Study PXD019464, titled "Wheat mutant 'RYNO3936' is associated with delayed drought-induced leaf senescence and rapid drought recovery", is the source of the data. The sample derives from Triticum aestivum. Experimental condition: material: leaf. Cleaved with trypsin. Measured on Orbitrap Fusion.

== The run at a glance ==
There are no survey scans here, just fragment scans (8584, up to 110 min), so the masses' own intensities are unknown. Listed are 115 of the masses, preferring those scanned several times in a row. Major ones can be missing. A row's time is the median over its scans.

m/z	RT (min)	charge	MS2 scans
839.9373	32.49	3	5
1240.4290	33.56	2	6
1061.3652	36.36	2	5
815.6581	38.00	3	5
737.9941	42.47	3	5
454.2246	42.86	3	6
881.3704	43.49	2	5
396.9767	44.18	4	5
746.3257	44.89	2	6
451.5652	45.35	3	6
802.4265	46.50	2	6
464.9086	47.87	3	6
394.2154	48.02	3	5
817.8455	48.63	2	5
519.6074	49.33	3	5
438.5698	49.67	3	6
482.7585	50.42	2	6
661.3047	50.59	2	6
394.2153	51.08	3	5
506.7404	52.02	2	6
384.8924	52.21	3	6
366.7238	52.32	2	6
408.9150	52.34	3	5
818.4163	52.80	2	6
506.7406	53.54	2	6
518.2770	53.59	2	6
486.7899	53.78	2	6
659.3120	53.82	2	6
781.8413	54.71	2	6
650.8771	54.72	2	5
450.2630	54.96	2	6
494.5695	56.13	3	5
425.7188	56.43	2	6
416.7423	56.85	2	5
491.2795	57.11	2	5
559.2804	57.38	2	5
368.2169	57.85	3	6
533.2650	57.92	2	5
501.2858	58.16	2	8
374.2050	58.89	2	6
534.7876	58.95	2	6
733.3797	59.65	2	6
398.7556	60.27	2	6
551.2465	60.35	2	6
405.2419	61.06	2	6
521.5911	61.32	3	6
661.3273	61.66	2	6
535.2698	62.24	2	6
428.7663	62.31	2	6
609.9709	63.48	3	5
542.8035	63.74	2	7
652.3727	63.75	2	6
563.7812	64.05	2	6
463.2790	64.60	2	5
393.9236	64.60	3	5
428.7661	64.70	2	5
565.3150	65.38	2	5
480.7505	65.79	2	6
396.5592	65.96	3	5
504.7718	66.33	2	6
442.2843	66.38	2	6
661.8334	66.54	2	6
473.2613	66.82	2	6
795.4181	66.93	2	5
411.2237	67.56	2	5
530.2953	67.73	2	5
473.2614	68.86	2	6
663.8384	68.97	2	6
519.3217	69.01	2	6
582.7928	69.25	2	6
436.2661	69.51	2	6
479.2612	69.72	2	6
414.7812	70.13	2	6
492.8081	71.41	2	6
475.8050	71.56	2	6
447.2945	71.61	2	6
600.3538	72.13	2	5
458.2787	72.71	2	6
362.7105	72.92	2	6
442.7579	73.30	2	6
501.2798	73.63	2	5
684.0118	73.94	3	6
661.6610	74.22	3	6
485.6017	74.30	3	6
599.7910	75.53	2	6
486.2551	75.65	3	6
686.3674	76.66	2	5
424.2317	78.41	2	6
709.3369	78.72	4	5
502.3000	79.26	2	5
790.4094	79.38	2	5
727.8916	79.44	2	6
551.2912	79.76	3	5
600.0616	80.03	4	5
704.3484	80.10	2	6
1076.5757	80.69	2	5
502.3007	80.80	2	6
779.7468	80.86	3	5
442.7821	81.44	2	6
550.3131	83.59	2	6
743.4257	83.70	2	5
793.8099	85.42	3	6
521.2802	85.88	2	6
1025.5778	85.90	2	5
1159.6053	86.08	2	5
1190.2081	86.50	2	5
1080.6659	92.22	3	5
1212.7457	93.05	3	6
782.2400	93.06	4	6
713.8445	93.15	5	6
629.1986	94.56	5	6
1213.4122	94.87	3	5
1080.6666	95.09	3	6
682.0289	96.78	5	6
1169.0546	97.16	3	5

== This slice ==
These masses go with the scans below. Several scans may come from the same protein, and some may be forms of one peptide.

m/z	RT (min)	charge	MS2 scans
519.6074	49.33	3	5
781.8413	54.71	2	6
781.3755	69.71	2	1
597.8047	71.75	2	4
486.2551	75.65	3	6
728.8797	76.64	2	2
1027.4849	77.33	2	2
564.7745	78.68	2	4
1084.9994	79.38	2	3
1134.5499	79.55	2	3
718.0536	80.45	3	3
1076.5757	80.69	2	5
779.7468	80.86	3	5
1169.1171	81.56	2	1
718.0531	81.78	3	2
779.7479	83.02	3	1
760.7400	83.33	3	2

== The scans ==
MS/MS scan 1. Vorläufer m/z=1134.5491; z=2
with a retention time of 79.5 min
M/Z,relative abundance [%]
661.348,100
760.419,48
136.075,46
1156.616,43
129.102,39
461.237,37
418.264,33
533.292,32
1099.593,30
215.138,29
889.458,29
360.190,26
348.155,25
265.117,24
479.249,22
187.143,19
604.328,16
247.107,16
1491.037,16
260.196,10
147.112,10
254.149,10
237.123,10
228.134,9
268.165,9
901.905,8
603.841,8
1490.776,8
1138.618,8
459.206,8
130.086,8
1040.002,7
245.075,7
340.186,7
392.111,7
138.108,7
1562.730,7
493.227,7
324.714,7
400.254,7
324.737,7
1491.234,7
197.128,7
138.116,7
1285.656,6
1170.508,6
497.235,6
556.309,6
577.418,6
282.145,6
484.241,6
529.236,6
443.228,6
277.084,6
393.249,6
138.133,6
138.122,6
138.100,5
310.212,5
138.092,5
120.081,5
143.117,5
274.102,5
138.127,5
Peptide: LTYTLDEM[Oxidation]EGPLEVGADGTLK, probability 0.99
Ions assigned: 129.102: y1-H2O, 130.086: y1-NH3, 136.075: imm Y, 147.112: y1, 187.143: a2, 197.128: b2-H2O, 215.138: b2, 228.134: int VGA, 237.123: int TY-CO, 245.075: int DE, 247.107: int TY-H2O, 260.196: y2, 265.117: int TY, 268.165: int GPL, 274.102: int DGT, 277.084: int EM[Oxidation], 340.186: int PLE, 360.190: b3-H2O, 392.111: int DEM[Oxidation], 400.254: y4-H2O, 418.264: y4, 459.206: int TLDE, 461.237: b4-H2O, 479.249: b4, 493.227: int YTLD, 533.292: y5, 604.328: y6, 661.348: y7, 760.419: y8, 889.458: y9, 1099.593: y11, 1156.616: y12, 1285.656: y13

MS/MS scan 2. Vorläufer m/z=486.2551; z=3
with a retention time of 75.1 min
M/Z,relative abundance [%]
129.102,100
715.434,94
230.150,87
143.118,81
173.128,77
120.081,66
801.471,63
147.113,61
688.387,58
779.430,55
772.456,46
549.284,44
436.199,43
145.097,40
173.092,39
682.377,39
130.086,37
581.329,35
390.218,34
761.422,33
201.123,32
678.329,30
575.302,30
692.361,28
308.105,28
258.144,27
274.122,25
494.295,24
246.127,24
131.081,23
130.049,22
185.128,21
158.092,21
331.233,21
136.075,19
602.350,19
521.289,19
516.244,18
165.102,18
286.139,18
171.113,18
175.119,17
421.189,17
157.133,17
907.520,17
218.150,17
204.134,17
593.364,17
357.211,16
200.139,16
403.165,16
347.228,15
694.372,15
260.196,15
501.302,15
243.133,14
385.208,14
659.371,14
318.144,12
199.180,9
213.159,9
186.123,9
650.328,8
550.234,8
Peptide: KFC[Carbamidomethyl]LEPTSFTVK, probability 0.99
Ions assigned: 120.081: imm F, 129.102: y1-H2O, 130.086: y1-NH3, 147.113: y1, 286.139: int PTS, 347.228: y3, 390.218: y7 2+, 403.165: int C[Carbamidomethyl]LE, 421.189: int FC[Carbamidomethyl]L, 436.199: b3, 494.295: y4, 521.289: a4, 549.284: b4, 550.234: int FC[Carbamidomethyl]LE, 581.329: y5, 650.328: a5, 678.329: b5, 682.377: y6, 761.422: y7-H2O, 779.430: y7

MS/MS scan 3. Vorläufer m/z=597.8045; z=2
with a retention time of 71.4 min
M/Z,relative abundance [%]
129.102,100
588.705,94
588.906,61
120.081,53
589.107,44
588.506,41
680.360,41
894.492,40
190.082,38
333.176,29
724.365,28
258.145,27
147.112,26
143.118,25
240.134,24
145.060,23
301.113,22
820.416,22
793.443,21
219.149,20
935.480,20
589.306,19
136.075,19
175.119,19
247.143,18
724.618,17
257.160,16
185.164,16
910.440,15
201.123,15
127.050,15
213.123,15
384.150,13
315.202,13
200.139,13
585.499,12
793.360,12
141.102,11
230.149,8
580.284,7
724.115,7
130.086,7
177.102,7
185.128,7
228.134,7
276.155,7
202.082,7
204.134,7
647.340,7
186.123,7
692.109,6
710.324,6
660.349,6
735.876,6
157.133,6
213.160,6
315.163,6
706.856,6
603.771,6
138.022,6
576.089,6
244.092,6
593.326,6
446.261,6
Peptide: GADGTLKFEEK, probability 0.99
Ions assigned: 120.081: imm F, 129.102: y1-H2O, 130.086: y1-NH3, 147.112: y1, 244.092: b3, 258.145: y2-H2O, 276.155: y2, 301.113: b4, 384.150: b5-H2O, 680.360: y5, 793.443: y6, 894.492: y7

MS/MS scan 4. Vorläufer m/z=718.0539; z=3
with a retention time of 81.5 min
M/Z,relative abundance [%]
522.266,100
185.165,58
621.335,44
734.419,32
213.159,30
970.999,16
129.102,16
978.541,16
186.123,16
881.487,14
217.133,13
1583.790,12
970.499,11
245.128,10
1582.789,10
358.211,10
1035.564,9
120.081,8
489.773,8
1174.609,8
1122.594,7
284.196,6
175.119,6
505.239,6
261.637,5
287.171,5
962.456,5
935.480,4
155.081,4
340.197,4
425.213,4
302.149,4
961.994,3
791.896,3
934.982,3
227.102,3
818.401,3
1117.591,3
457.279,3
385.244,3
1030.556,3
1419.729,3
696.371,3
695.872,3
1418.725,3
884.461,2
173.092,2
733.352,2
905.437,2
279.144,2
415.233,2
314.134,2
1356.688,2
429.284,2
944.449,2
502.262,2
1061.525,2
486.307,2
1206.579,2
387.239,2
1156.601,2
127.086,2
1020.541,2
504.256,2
Peptide: LVATGKPESFSGPFLVPSYR, probability 0.99
Ions assigned: 120.081: imm F, 127.086: int GP-CO, 155.081: int GP, 173.092: int AT, 175.119: y1, 185.165: a2, 186.123: int GK, 213.159: b2, 217.133: int PF-CO, 227.102: int PE, 245.128: int PF, 261.637: y4 2+, 284.196: b3, 287.171: int TGK, 302.149: int GPF, 314.134: int PES, 358.211: int PFL, 385.244: b4, 415.233: int GPFL, 425.213: y3, 457.279: int PFLV, 489.773: y8 2+, 504.256: y4-H2O, 505.239: y4-NH3, 522.266: y4, 621.335: y5, 734.419: y6, 791.896: y14 2+, 881.487: y7, 884.461: y16 2+, 934.982: y17 2+, 935.480: y17 2+ isotope, 961.994: y18-NH3 2+, 970.499: y18 2+, 970.999: y18 2+ isotope, 978.541: y8, 1030.556: b10, 1035.564: y9, 1117.591: b11, 1122.594: y10, 1156.601: b12-H2O, 1174.609: b12, 1356.688: y12, 1418.725: b14, 1419.729: b14 isotope, 1582.789: y14, 1583.790: y14 isotope

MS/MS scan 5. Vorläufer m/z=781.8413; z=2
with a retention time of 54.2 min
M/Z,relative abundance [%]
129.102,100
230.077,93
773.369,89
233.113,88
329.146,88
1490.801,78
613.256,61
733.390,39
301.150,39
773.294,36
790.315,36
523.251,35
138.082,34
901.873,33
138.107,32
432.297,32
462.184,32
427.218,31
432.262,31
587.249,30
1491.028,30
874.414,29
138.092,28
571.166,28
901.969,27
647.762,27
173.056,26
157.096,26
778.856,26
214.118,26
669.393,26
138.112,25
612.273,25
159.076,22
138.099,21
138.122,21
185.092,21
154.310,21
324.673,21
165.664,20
Peptide: GTGTANQC[Carbamidomethyl]PTIDGGVD, probability 0.85
Ions assigned: 159.076: b2, 214.118: int GGV, 230.077: int DGG, 233.113: y2, 329.146: y4-H2O, 427.218: int PTID, 462.184: y5, 612.273: b7-H2O, 613.256: b7-NH3, 773.294: b8-NH3, 773.369: y8, 790.315: b8

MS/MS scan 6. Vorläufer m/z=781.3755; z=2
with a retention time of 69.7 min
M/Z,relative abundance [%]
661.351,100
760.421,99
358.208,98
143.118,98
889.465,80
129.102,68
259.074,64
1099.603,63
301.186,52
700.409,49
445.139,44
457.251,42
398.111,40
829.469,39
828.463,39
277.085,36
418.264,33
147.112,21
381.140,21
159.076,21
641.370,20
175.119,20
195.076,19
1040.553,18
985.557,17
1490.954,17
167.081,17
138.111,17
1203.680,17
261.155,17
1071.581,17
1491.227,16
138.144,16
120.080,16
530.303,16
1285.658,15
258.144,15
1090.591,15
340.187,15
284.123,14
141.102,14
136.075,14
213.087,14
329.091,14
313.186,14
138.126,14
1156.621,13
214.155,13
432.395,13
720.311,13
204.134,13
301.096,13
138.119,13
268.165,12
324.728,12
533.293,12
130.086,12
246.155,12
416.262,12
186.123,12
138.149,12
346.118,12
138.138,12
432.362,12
Relative to scan 1, the neutral mass is about 706.35 Da lighter. Shared peaks include scan 1's y4, y5, y7, y8, y9, y11, y12 and y13.
Peptide: EM[Oxidation]EGPLEVGADGTLK, probability 0.99
Ions assigned: 129.102: y1-H2O, 130.086: y1-NH3, 147.112: y1, 213.087: b2-CH4SO, 259.074: b2-H2O, 268.165: int GPL, 277.085: b2, 284.123: int EGP, 340.187: int PLE, 418.264: y4, 445.139: b4-H2O, 533.293: y5, 661.351: y7, 760.421: y8, 889.465: y9, 1099.603: y11, 1156.621: y12, 1285.658: y13

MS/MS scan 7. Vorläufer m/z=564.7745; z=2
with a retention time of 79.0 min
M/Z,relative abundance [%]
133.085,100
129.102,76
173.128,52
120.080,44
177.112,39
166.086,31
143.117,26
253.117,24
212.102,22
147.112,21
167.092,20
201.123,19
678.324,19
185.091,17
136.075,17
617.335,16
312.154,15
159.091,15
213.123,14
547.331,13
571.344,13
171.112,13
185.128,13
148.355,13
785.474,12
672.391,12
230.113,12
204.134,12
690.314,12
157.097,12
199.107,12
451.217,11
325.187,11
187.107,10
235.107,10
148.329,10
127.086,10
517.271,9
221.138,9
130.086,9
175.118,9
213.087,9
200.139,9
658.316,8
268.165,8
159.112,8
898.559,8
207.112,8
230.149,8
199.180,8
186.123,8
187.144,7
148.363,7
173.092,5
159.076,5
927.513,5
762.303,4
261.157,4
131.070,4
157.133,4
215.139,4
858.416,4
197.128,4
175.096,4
Compared with scan 2, the neutral mass is about 328.21 Da lighter. The peaks in common include scan 2's b5. Moved by the same mass: scan 2's y4 to 166.086 (y1 here), y5 to 253.117 (y2 here), y7 to 451.217 (y4 here).
Peptide: KFC[Carbamidomethyl]LEPTSF, probability 0.60
Ions assigned: 120.080: imm F, 166.086: y1, 235.107: y2-H2O, 253.117: y2, 451.217: y4, 678.324: b5, 858.416: b7-H2O

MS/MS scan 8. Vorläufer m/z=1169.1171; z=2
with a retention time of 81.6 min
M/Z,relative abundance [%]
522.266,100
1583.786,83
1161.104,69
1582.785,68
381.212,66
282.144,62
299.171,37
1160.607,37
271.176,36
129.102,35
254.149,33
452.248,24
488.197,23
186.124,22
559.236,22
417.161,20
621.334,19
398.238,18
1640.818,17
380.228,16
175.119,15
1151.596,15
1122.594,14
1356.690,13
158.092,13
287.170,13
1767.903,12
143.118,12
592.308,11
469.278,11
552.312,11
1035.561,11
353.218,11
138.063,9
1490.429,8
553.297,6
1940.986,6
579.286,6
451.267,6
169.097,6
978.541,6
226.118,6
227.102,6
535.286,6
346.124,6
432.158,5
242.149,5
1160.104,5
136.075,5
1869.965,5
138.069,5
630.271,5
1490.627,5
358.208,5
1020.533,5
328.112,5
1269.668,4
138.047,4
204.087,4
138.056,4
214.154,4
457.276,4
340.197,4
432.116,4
Peptide: unknown

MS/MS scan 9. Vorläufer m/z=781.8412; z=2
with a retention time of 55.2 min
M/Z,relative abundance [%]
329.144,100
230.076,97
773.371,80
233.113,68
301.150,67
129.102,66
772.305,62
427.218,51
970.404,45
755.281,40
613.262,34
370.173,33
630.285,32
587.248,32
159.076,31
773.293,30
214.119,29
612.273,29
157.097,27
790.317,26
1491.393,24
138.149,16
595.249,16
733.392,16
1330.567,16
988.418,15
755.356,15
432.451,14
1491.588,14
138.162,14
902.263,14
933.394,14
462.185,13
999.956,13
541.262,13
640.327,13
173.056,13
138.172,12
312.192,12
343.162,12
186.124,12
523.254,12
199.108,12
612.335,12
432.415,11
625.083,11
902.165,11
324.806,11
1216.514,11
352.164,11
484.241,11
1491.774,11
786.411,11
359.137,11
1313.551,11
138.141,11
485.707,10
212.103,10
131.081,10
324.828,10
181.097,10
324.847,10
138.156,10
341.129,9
The same precursor as scan 5. Recurring here: that scan's b2, b8, y2, y5 and y8.
Peptide: GTGTANQC[Carbamidomethyl]PTIDGGVD, probability 0.90
Ions assigned: 129.102: int GV-CO, 131.081: a2, 157.097: int GV, 159.076: b2, 173.056: int DG, 181.097: int PT-H2O, 199.108: int PT, 214.119: int GGV, 230.076: int DGG, 233.113: y2, 312.192: int PTI, 329.144: y4-H2O, 341.129: int C[Carbamidomethyl]PT-H2O, 343.162: int IDGG, 359.137: int C[Carbamidomethyl]PT, 370.173: b5-H2O, 427.218: int PTID, 462.185: y5, 484.241: int PTIDG, 541.262: int PTIDGG, 612.273: b7-H2O, 613.262: b7-NH3, 630.285: b7, 755.356: y8-H2O, 772.305: b8-H2O, 773.293: b8-NH3, 773.371: y8, 790.317: b8, 933.394: y9, 970.404: b10-H2O, 988.418: b10, 1216.514: b12, 1313.551: b14-NH3, 1330.567: b14

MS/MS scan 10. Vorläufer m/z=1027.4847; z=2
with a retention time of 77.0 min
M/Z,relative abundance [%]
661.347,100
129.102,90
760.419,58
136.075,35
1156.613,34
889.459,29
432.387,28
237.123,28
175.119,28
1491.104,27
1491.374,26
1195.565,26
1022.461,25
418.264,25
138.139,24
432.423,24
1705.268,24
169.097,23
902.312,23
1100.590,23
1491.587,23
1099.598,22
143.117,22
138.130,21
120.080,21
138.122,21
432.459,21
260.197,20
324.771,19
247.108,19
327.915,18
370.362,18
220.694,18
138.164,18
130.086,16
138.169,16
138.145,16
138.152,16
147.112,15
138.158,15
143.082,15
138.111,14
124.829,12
Compared with scan 1, the neutral mass is about 214.13 Da lighter. Recurring here: scan 1's y1, y2, y4, y7, y8, y9, y11 and y12.
Peptide: YTLDEM[Oxidation]EGPLEVGADGTLK, probability 0.90
Ions assigned: 129.102: y1-H2O, 130.086: y1-NH3, 136.075: imm Y, 147.112: y1, 237.123: a2, 247.108: b2-H2O, 260.197: y2, 418.264: y4, 661.347: y7, 760.419: y8, 889.459: y9, 1099.598: y11, 1156.613: y12

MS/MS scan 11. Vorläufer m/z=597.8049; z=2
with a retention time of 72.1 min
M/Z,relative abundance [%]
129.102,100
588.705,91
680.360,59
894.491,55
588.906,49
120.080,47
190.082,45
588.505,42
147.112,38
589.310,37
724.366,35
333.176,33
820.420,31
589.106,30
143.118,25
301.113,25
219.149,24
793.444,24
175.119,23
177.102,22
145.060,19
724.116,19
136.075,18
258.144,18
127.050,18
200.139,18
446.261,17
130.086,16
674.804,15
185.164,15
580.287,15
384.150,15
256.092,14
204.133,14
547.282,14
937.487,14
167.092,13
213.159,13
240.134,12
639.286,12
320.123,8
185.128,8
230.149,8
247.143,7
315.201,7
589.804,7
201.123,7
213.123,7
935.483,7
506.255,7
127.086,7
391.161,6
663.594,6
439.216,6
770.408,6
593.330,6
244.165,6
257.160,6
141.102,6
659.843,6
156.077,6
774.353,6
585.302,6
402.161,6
Same precursor as scan 3. Recurring here: scan 3's b4, y1, y5, y6 and y7.
Peptide: GADGTLKFEEK, probability 0.70
Ions assigned: 120.080: imm F, 129.102: y1-H2O, 130.086: y1-NH3, 147.112: y1, 258.144: y2-H2O, 301.113: b4, 384.150: b5-H2O, 402.161: b5, 680.360: y5, 793.444: y6, 894.491: y7

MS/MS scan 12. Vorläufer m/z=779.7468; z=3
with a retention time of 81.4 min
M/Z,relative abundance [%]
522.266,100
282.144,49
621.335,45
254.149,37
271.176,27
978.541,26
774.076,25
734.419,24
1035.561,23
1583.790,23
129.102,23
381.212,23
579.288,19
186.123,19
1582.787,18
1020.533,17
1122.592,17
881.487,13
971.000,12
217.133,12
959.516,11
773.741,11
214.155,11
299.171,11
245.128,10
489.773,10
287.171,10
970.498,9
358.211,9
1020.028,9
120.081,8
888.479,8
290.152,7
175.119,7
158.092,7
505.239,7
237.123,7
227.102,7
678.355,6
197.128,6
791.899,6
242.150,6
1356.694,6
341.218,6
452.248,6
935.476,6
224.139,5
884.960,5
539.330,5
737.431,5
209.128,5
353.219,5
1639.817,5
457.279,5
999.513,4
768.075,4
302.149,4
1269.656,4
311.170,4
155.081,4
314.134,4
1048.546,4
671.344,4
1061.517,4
Relative to scan 4, this peptide measures about 185.08 Da heavier. Shared peaks include that scan's y8, y8 2+, y9, y10, y12, y14, y14 2+ and y18 2+.
Peptide: [Carbamidomethyl]-QLVATGKPESFSGPFLVPSYR, probability 0.65
Ions assigned: 120.081: imm F, 155.081: int GP, 158.092: a1, 175.119: y1, 186.123: int GK, 197.128: int VP, 217.133: int PF-CO, 227.102: int PE, 245.128: int PF, 271.176: a2, 282.144: b2-NH3, 287.171: int TGK, 299.171: b2, 302.149: int GPF, 311.170: y5 2+, 314.134: int PES, 358.211: int PFL, 381.212: b3-NH3, 452.248: b4-NH3, 457.279: int PFLV, 489.773: y8 2+, 505.239: y4-NH3, 522.266: y4, 621.335: y5, 671.344: b13-H2O 2+, 734.419: y6, 737.431: b7-H2O, 773.741: precursor-H2O 3+, 774.076: precursor-NH3 3+, 791.899: y14 2+, 881.487: y7, 970.498: y18 2+, 971.000: y18 2+ isotope, 978.541: y8, 1020.028: y19 2+, 1020.533: y19 2+ isotope, 1035.561: y9, 1122.592: y10, 1269.656: y11, 1356.694: y12, 1582.787: y14, 1583.790: y14 isotope

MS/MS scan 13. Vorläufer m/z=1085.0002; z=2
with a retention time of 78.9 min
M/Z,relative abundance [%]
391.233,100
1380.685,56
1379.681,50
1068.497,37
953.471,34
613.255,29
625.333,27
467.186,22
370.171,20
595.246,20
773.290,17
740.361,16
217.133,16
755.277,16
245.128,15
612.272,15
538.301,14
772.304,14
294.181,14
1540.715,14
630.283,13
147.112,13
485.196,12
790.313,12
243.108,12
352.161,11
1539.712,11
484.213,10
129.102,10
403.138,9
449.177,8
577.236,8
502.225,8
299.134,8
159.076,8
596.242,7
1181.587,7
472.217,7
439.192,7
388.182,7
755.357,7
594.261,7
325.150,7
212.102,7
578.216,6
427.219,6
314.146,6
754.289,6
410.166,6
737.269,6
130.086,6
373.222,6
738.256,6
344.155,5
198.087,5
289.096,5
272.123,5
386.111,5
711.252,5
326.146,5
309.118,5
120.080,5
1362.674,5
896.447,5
Relative to scan 5, this peptide measures about 606.32 Da heavier. Recurring here: that scan's b2 and b8. Moved by the same mass: scan 5's y5 to 1068.497 (y10 here), y8 to 1379.681 (y13 here).
Peptide: GTGTANQC[Carbamidomethyl]PTIDGGVDSFPFK, probability 0.99
Ions assigned: 120.080: imm F, 129.102: y1-H2O, 130.086: y1-NH3, 147.112: y1, 159.076: b2, 198.087: b3-H2O, 217.133: int FP-CO, 243.108: int NQ, 245.128: int FP, 272.123: int GVD, 289.096: int QC[Carbamidomethyl], 294.181: y2, 299.134: b4-H2O, 314.146: int ANQ, 344.155: int GTAN, 370.171: b5-H2O, 373.222: y3-H2O, 388.182: b5, 391.233: y3, 403.138: int NQC[Carbamidomethyl], 427.219: int PTID, 484.213: b6-H2O, 485.196: b6-NH3, 502.225: b6, 538.301: y4, 612.272: b7-H2O, 613.255: b7-NH3, 625.333: y5, 630.283: b7, 740.361: y6, 772.304: b8-H2O, 773.290: b8-NH3, 790.313: b8, 896.447: y8, 953.471: y9, 1068.497: y10, 1181.587: y11, 1379.681: y13, 1380.685: y13 isotope, 1539.712: y14, 1540.715: y14 isotope

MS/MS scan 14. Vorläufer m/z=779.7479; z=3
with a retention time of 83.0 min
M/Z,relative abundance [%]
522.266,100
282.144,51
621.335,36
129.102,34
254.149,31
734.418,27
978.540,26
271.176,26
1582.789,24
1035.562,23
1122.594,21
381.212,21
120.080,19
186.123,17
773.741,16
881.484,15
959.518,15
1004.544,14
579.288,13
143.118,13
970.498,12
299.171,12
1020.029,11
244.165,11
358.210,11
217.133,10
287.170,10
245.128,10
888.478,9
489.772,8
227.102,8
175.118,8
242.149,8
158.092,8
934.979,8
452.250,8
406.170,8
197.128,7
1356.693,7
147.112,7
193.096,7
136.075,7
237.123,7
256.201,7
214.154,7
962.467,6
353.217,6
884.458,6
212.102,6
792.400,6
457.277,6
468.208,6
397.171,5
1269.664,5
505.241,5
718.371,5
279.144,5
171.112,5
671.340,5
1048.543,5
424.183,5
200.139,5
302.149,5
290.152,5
Peptide: none found

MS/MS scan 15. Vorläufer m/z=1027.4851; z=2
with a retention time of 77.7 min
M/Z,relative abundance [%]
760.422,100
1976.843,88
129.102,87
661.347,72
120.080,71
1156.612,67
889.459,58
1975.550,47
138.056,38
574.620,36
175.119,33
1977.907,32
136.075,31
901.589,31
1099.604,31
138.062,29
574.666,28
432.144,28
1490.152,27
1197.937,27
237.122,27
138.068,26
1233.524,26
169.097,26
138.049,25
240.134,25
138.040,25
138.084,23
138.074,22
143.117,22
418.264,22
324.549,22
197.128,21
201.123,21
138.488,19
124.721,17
The same precursor as scan 10. Recurring here: that scan's y4, y7, y8, y9, y11 and y12.
Peptide: YTLDEM[Oxidation]EGPLEVGADGTLK, probability 0.90
Ions assigned: 129.102: y1-H2O, 136.075: imm Y, 237.122: a2, 418.264: y4, 661.347: y7, 760.422: y8, 889.459: y9, 1099.604: y11, 1156.612: y12

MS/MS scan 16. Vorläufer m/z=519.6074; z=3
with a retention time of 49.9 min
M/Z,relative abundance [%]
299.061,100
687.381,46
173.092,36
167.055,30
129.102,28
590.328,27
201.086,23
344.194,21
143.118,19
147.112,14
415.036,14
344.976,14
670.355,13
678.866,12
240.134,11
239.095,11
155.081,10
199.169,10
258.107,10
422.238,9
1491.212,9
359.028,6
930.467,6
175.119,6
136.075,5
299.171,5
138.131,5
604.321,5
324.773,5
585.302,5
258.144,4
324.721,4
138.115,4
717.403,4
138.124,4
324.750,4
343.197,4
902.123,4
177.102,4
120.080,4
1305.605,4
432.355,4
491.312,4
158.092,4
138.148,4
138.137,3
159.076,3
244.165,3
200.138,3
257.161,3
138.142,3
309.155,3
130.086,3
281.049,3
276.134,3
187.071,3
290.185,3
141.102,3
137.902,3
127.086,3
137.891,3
Peptide: AEGIQKNEPPAFQK, probability 0.99
Ions assigned: 120.080: imm F, 129.102: y1-H2O, 130.086: y1-NH3, 147.112: y1, 173.092: a2, 201.086: b2, 257.161: y2-H2O, 258.107: b3, 258.144: y2-NH3, 299.171: int GIQ, 344.194: y6 2+, 422.238: y3, 585.302: y10-NH3 2+, 590.328: y5, 670.355: y6-NH3, 678.866: y12 2+, 687.381: y6, 930.467: y8

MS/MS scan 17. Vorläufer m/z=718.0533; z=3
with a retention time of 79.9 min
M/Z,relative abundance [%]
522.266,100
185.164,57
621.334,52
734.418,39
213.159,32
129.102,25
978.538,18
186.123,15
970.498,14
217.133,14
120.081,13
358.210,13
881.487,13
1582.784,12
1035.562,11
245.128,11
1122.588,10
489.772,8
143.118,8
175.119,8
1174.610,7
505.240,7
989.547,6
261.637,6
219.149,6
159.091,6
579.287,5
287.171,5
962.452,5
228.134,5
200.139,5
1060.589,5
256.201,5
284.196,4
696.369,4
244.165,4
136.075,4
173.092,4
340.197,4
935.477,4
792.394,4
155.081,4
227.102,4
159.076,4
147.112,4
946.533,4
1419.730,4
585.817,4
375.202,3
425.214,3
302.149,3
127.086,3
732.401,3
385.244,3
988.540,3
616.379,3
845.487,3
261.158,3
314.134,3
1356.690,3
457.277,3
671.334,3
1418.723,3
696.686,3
The same precursor as scan 4, but 2 min earlier. Recurring here: that scan's y7, y8, y8 2+, y9, y10, y12, y14 and y18 2+.
Peptide: LVATGKPESFSGPFLVPSYR, probability 0.99
Ions assigned: 120.081: imm F, 127.086: int GP-CO, 136.075: imm Y, 155.081: int GP, 159.076: int TG, 173.092: int AT, 175.119: y1, 185.164: a2, 186.123: int GK, 213.159: b2, 217.133: int PF-CO, 227.102: int PE, 245.128: int PF, 256.201: a3, 261.158: int FL, 261.637: y4 2+, 284.196: b3, 287.171: int TGK, 302.149: int GPF, 314.134: int PES, 358.210: int PFL, 385.244: b4, 425.214: y3, 457.277: int PFLV, 489.772: y8 2+, 505.240: y4-NH3, 522.266: y4, 621.334: y5, 734.418: y6, 881.487: y7, 970.498: y18 2+, 978.538: y8, 1035.562: y9, 1122.588: y10, 1174.610: b12, 1356.690: y12, 1418.723: b14, 1419.730: b14 isotope, 1582.784: y14

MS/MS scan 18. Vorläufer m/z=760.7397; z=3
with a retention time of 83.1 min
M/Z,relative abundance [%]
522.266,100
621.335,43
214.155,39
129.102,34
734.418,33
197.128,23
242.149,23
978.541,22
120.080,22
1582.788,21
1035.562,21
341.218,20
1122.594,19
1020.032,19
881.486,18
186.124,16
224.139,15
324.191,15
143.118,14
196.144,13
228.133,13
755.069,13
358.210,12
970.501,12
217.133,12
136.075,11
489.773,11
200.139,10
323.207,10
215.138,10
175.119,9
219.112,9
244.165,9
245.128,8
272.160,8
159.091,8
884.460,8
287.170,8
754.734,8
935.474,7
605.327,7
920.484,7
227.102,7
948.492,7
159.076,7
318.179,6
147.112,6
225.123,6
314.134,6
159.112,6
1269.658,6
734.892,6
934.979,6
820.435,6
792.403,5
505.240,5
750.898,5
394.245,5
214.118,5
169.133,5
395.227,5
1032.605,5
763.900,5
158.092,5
Relative to scan 4, the neutral mass is about 128.06 Da heavier. The peaks in common include scan 4's y8, y8 2+, y9, y10, y14, y16 2+, y17 2+ and y18 2+. Moved by the same mass: scan 4's b2 to 341.218 (b3 here).
Peptide: QLVATGKPESFSGPFLVPSYR, probability 0.99
Ions assigned: 120.080: imm F, 136.075: imm Y, 158.092: y1-NH3, 159.076: int TG, 169.133: int VP-CO, 175.119: y1, 186.124: int GK, 197.128: int VP, 214.155: a2, 217.133: int PF-CO, 224.139: b2-H2O, 225.123: b2-NH3, 227.102: int PE, 242.149: b2, 245.128: int PF, 272.160: int VAT, 287.170: int TGK, 314.134: int PES, 323.207: b3-H2O, 324.191: b3-NH3, 341.218: b3, 358.210: int PFL, 394.245: b4-H2O, 395.227: b4-NH3, 489.773: y8 2+, 505.240: y4-NH3, 522.266: y4, 621.335: y5, 734.418: y6, 754.734: precursor-H2O 3+, 755.069: precursor-NH3 3+, 881.486: y7, 884.460: y16 2+, 934.979: y17 2+, 935.474: y17 2+ isotope, 970.501: y18 2+, 978.541: y8, 1020.032: y19 2+, 1035.562: y9, 1122.594: y10, 1269.658: y11, 1582.788: y14

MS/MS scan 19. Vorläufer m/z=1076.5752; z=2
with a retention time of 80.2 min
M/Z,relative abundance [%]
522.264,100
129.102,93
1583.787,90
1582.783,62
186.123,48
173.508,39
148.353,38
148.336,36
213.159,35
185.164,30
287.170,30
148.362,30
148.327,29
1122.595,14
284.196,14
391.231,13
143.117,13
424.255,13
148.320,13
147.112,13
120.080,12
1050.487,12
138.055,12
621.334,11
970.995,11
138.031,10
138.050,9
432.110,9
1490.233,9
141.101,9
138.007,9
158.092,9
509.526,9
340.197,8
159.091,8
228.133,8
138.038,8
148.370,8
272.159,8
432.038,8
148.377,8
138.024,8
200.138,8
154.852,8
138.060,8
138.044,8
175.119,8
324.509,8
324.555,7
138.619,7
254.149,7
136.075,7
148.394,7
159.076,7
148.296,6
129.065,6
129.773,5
Same neutral mass as scan 17, in a different charge state and at about the same time. The peaks in common include that scan's b2, b3, y1, y4, y5, y10 and y14.
Peptide: LVATGKPESFSGPFLVPSYR, probability 0.90
Ions assigned: 120.080: imm F, 136.075: imm Y, 158.092: y1-NH3, 175.119: y1, 185.164: a2, 213.159: b2, 254.149: int VAT-H2O, 272.159: int VAT, 284.196: b3, 287.170: int TGK, 424.255: b5-H2O, 522.264: y4, 621.334: y5, 1122.595: y10, 1582.783: y14, 1583.787: y14 isotope

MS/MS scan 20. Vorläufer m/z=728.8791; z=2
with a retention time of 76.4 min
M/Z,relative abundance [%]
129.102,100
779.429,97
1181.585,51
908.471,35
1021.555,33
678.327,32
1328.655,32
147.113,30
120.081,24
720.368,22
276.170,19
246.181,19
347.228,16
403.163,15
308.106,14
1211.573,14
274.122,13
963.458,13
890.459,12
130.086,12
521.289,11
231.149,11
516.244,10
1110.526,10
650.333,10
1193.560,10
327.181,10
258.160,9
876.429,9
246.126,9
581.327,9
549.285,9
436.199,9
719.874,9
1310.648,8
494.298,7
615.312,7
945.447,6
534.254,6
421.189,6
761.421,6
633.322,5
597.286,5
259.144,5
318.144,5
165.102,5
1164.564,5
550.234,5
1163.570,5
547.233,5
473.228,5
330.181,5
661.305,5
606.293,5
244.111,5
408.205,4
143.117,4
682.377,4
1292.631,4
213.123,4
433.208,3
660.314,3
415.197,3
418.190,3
Same neutral mass as scan 2, in a different charge state. Recurring here: scan 2's b4, b5, y1, y3, y4, y5, y6 and y7.
Peptide: KFC[Carbamidomethyl]LEPTSFTVK, probability 0.99
Ions assigned: 120.081: imm F, 129.102: y1-H2O, 130.086: y1-NH3, 147.113: y1, 246.126: int C[Carbamidomethyl]L-CO, 246.181: y2, 258.160: b2-H2O, 259.144: b2-NH3, 274.122: int C[Carbamidomethyl]L, 276.170: b2, 308.106: int FC[Carbamidomethyl], 347.228: y3, 403.163: int C[Carbamidomethyl]LE, 408.205: a3, 418.190: b3-H2O, 421.189: int FC[Carbamidomethyl]L, 433.208: int PTSF, 436.199: b3, 473.228: b8-H2O 2+, 494.298: y4, 521.289: a4, 534.254: int PTSFT, 549.285: b4, 550.234: int FC[Carbamidomethyl]LE, 581.327: y5, 597.286: b10-H2O 2+, 606.293: b10 2+, 633.322: int PTSFTV, 650.333: a5, 660.314: b5-H2O, 661.305: b5-NH3, 678.327: b5, 682.377: y6, 719.874: precursor-H2O 2+, 720.368: precursor-NH3 2+, 761.421: y7-H2O, 779.429: y7, 876.429: b7, 890.459: y8-H2O, 908.471: y8, 945.447: b8-H2O, 963.458: b8, 1021.555: y9, 1110.526: b9, 1163.570: y10-H2O, 1164.564: y10-NH3, 1181.585: y10, 1193.560: b10-H2O, 1211.573: b10, 1292.631: b11-H2O, 1310.648: b11, 1328.655: y11

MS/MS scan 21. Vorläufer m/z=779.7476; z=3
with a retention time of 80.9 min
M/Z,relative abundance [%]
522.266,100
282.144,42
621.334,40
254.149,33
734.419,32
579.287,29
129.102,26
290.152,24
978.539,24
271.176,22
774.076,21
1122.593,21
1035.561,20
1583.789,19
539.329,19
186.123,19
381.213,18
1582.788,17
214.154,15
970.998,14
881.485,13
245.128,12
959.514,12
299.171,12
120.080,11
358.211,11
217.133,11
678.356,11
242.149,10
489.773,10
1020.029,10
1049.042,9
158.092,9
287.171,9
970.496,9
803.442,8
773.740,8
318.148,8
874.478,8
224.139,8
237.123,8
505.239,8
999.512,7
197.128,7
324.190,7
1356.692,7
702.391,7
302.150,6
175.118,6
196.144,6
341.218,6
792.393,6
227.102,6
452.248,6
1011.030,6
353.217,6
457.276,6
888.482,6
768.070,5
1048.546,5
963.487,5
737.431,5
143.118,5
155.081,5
Peptide: QLVATGK[Carbamidomethyl]PESFSGPFLVPSYR, probability 0.30; [Carbamidomethyl]-QLVATGKPESFSGPFLVPSYR, probability 0.25
Ions assigned (best match): 120.080: imm F, 155.081: int GP, 158.092: y1-NH3, 175.118: y1, 197.128: int VP, 214.154: a2, 217.133: int PF-CO, 224.139: b2-H2O, 227.102: int PE, 242.149: b2, 245.128: int PF, 302.150: int GPF, 324.190: b3-NH3, 341.218: b3, 358.211: int PFL, 489.773: y8 2+, 505.239: y4-NH3, 522.266: y4, 621.334: y5, 734.419: y6, 737.431: b7-H2O, 773.740: precursor-H2O 3+, 774.076: precursor-NH3 3+, 881.485: y7, 963.487: y17 2+, 978.539: y8, 1035.561: y9, 1048.546: y19 2+, 1049.042: y19 2+ isotope, 1122.593: y10, 1356.692: y12, 1582.788: y14, 1583.789: y14 isotope

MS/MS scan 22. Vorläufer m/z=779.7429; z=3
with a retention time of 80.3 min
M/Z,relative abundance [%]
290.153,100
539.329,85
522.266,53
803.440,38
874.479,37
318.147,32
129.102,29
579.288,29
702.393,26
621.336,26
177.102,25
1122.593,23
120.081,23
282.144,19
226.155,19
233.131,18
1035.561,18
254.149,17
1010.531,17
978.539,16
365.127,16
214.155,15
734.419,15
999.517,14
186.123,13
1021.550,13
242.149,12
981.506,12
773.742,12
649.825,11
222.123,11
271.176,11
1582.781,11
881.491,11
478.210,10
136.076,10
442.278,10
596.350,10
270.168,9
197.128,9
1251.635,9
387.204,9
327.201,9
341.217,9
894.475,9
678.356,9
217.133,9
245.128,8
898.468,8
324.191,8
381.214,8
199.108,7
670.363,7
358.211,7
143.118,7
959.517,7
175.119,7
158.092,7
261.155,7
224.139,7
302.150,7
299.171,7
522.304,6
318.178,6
Peptide: QLVATGKPE[Carbamidomethyl]SFSGPFLVPSYR, probability 0.30; QLVATGK[Carbamidomethyl]PESFSGPFLVPSYR, probability 0.30; [Carbamidomethyl]-QLVATGKPESFSGPFLVPSYR, probability 0.10
Ions assigned (best match): 120.081: imm F, 136.076: imm Y, 158.092: y1-NH3, 175.119: y1, 214.155: a2, 224.139: b2-H2O, 242.149: b2, 302.150: int GPF, 324.191: b3-NH3, 341.217: b3, 358.211: int PFL, 522.266: y4, 621.336: y5, 734.419: y6, 773.742: precursor-H2O 3+, 881.491: y7, 978.539: y8, 1035.561: y9, 1122.593: y10

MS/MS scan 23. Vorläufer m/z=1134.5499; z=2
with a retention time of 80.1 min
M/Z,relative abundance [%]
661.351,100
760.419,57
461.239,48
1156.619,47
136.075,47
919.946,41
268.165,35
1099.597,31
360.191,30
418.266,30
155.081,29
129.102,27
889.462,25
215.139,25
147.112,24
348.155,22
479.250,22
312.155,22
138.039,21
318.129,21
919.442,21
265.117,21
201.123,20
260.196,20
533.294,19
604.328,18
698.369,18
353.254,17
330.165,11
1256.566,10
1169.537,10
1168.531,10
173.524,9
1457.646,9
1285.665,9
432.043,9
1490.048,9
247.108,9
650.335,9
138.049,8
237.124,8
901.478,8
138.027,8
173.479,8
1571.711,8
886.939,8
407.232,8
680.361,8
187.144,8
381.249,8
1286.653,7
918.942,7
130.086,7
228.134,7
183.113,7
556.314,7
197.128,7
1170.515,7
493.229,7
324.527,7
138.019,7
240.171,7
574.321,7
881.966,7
The same precursor as scan 1. The peaks in common include that scan's y5, y6, y7, y8, y9, y11, y12 and y13.
Peptide: LTYTLDEM[Oxidation]EGPLEVGADGTLK, probability 0.99
Ions assigned: 129.102: y1-H2O, 130.086: y1-NH3, 136.075: imm Y, 147.112: y1, 155.081: int GP, 187.144: a2, 197.128: b2-H2O, 215.139: b2, 228.134: int VGA, 237.124: int TY-CO, 247.108: int TY-H2O, 260.196: y2, 265.117: int TY, 268.165: int GPL, 360.191: b3-H2O, 418.266: y4, 461.239: b4-H2O, 479.250: b4, 493.229: int YTLD, 533.294: y5, 574.321: b5-H2O, 604.328: y6, 661.351: y7, 760.419: y8, 889.462: y9, 919.442: b8-CH4SO, 1099.597: y11, 1156.619: y12, 1285.665: y13
Likely interfering peptide: LSETPGLINSSPYEEGWM[Oxidation]IK, 2+, precursor 1134.05. Ions: 201.123: b2, 330.165: b3, 407.232: y3, 650.335: y5, 698.369: b7, 1168.531: y9

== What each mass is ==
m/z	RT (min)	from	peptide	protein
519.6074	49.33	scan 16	AEGIQKNEPPAFQK	33 kDa subunit of oxygen evolving system of photosystem II (A0A9R1J1K1)
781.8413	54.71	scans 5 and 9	GTGTANQC[Carbamidomethyl]PTIDGGVD	33 kDa subunit of oxygen evolving system of photosystem II (A0A9R1J1K1)
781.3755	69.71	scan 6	EM[Oxidation]EGPLEVGADGTLK	33 kDa subunit of oxygen evolving system of photosystem II (A0A9R1J1K1)
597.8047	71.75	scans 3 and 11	GADGTLKFEEK	33 kDa subunit of oxygen evolving system of photosystem II (A0A9R1J1K1)
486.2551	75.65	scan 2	KFC[Carbamidomethyl]LEPTSFTVK	33 kDa subunit of oxygen evolving system of photosystem II (A0A9R1J1K1)
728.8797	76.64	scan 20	KFC[Carbamidomethyl]LEPTSFTVK	33 kDa subunit of oxygen evolving system of photosystem II (A0A9R1J1K1)
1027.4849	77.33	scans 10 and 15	YTLDEM[Oxidation]EGPLEVGADGTLK	33 kDa subunit of oxygen evolving system of photosystem II (A0A9R1J1K1)
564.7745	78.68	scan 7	KFC[Carbamidomethyl]LEPTSF (uncertain)	33 kDa subunit of oxygen evolving system of photosystem II (A0A9R1J1K1), if the peptide is right
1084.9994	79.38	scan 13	GTGTANQC[Carbamidomethyl]PTIDGGVDSFPFK	33 kDa subunit of oxygen evolving system of photosystem II (A0A9R1J1K1)
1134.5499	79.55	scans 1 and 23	LTYTLDEM[Oxidation]EGPLEVGADGTLK	33 kDa subunit of oxygen evolving system of photosystem II (A0A9R1J1K1)
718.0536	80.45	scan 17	LVATGKPESFSGPFLVPSYR	33 kDa subunit of oxygen evolving system of photosystem II (A0A9R1J1K1)
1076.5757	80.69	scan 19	LVATGKPESFSGPFLVPSYR	33 kDa subunit of oxygen evolving system of photosystem II (A0A9R1J1K1)
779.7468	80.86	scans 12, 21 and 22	[Carbamidomethyl]-QLVATGKPESFSGPFLVPSYR (uncertain)	33 kDa subunit of oxygen evolving system of photosystem II (A0A9R1J1K1), if the peptide is right
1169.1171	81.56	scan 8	unassigned	-
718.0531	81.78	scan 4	LVATGKPESFSGPFLVPSYR	33 kDa subunit of oxygen evolving system of photosystem II (A0A9R1J1K1)
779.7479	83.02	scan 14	unassigned	-
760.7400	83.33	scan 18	QLVATGKPESFSGPFLVPSYR	33 kDa subunit of oxygen evolving system of photosystem II (A0A9R1J1K1)

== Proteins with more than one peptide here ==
- Scans 1, 2, 3, 4, 5, 6, 9, 10, 13, 15, 16, 17, 18, 19, 20 and 23: 10 peptides of 33 kDa subunit of oxygen evolving system of photosystem II (CAMPLR22A2D_LOCUS2439, A0A9R1J1K1). These scans cover residues 105-125, 133-158, 165-189 and 215-235 of its 332 residues. Scans 7, 11, 12, 21 and 22 may belong here too.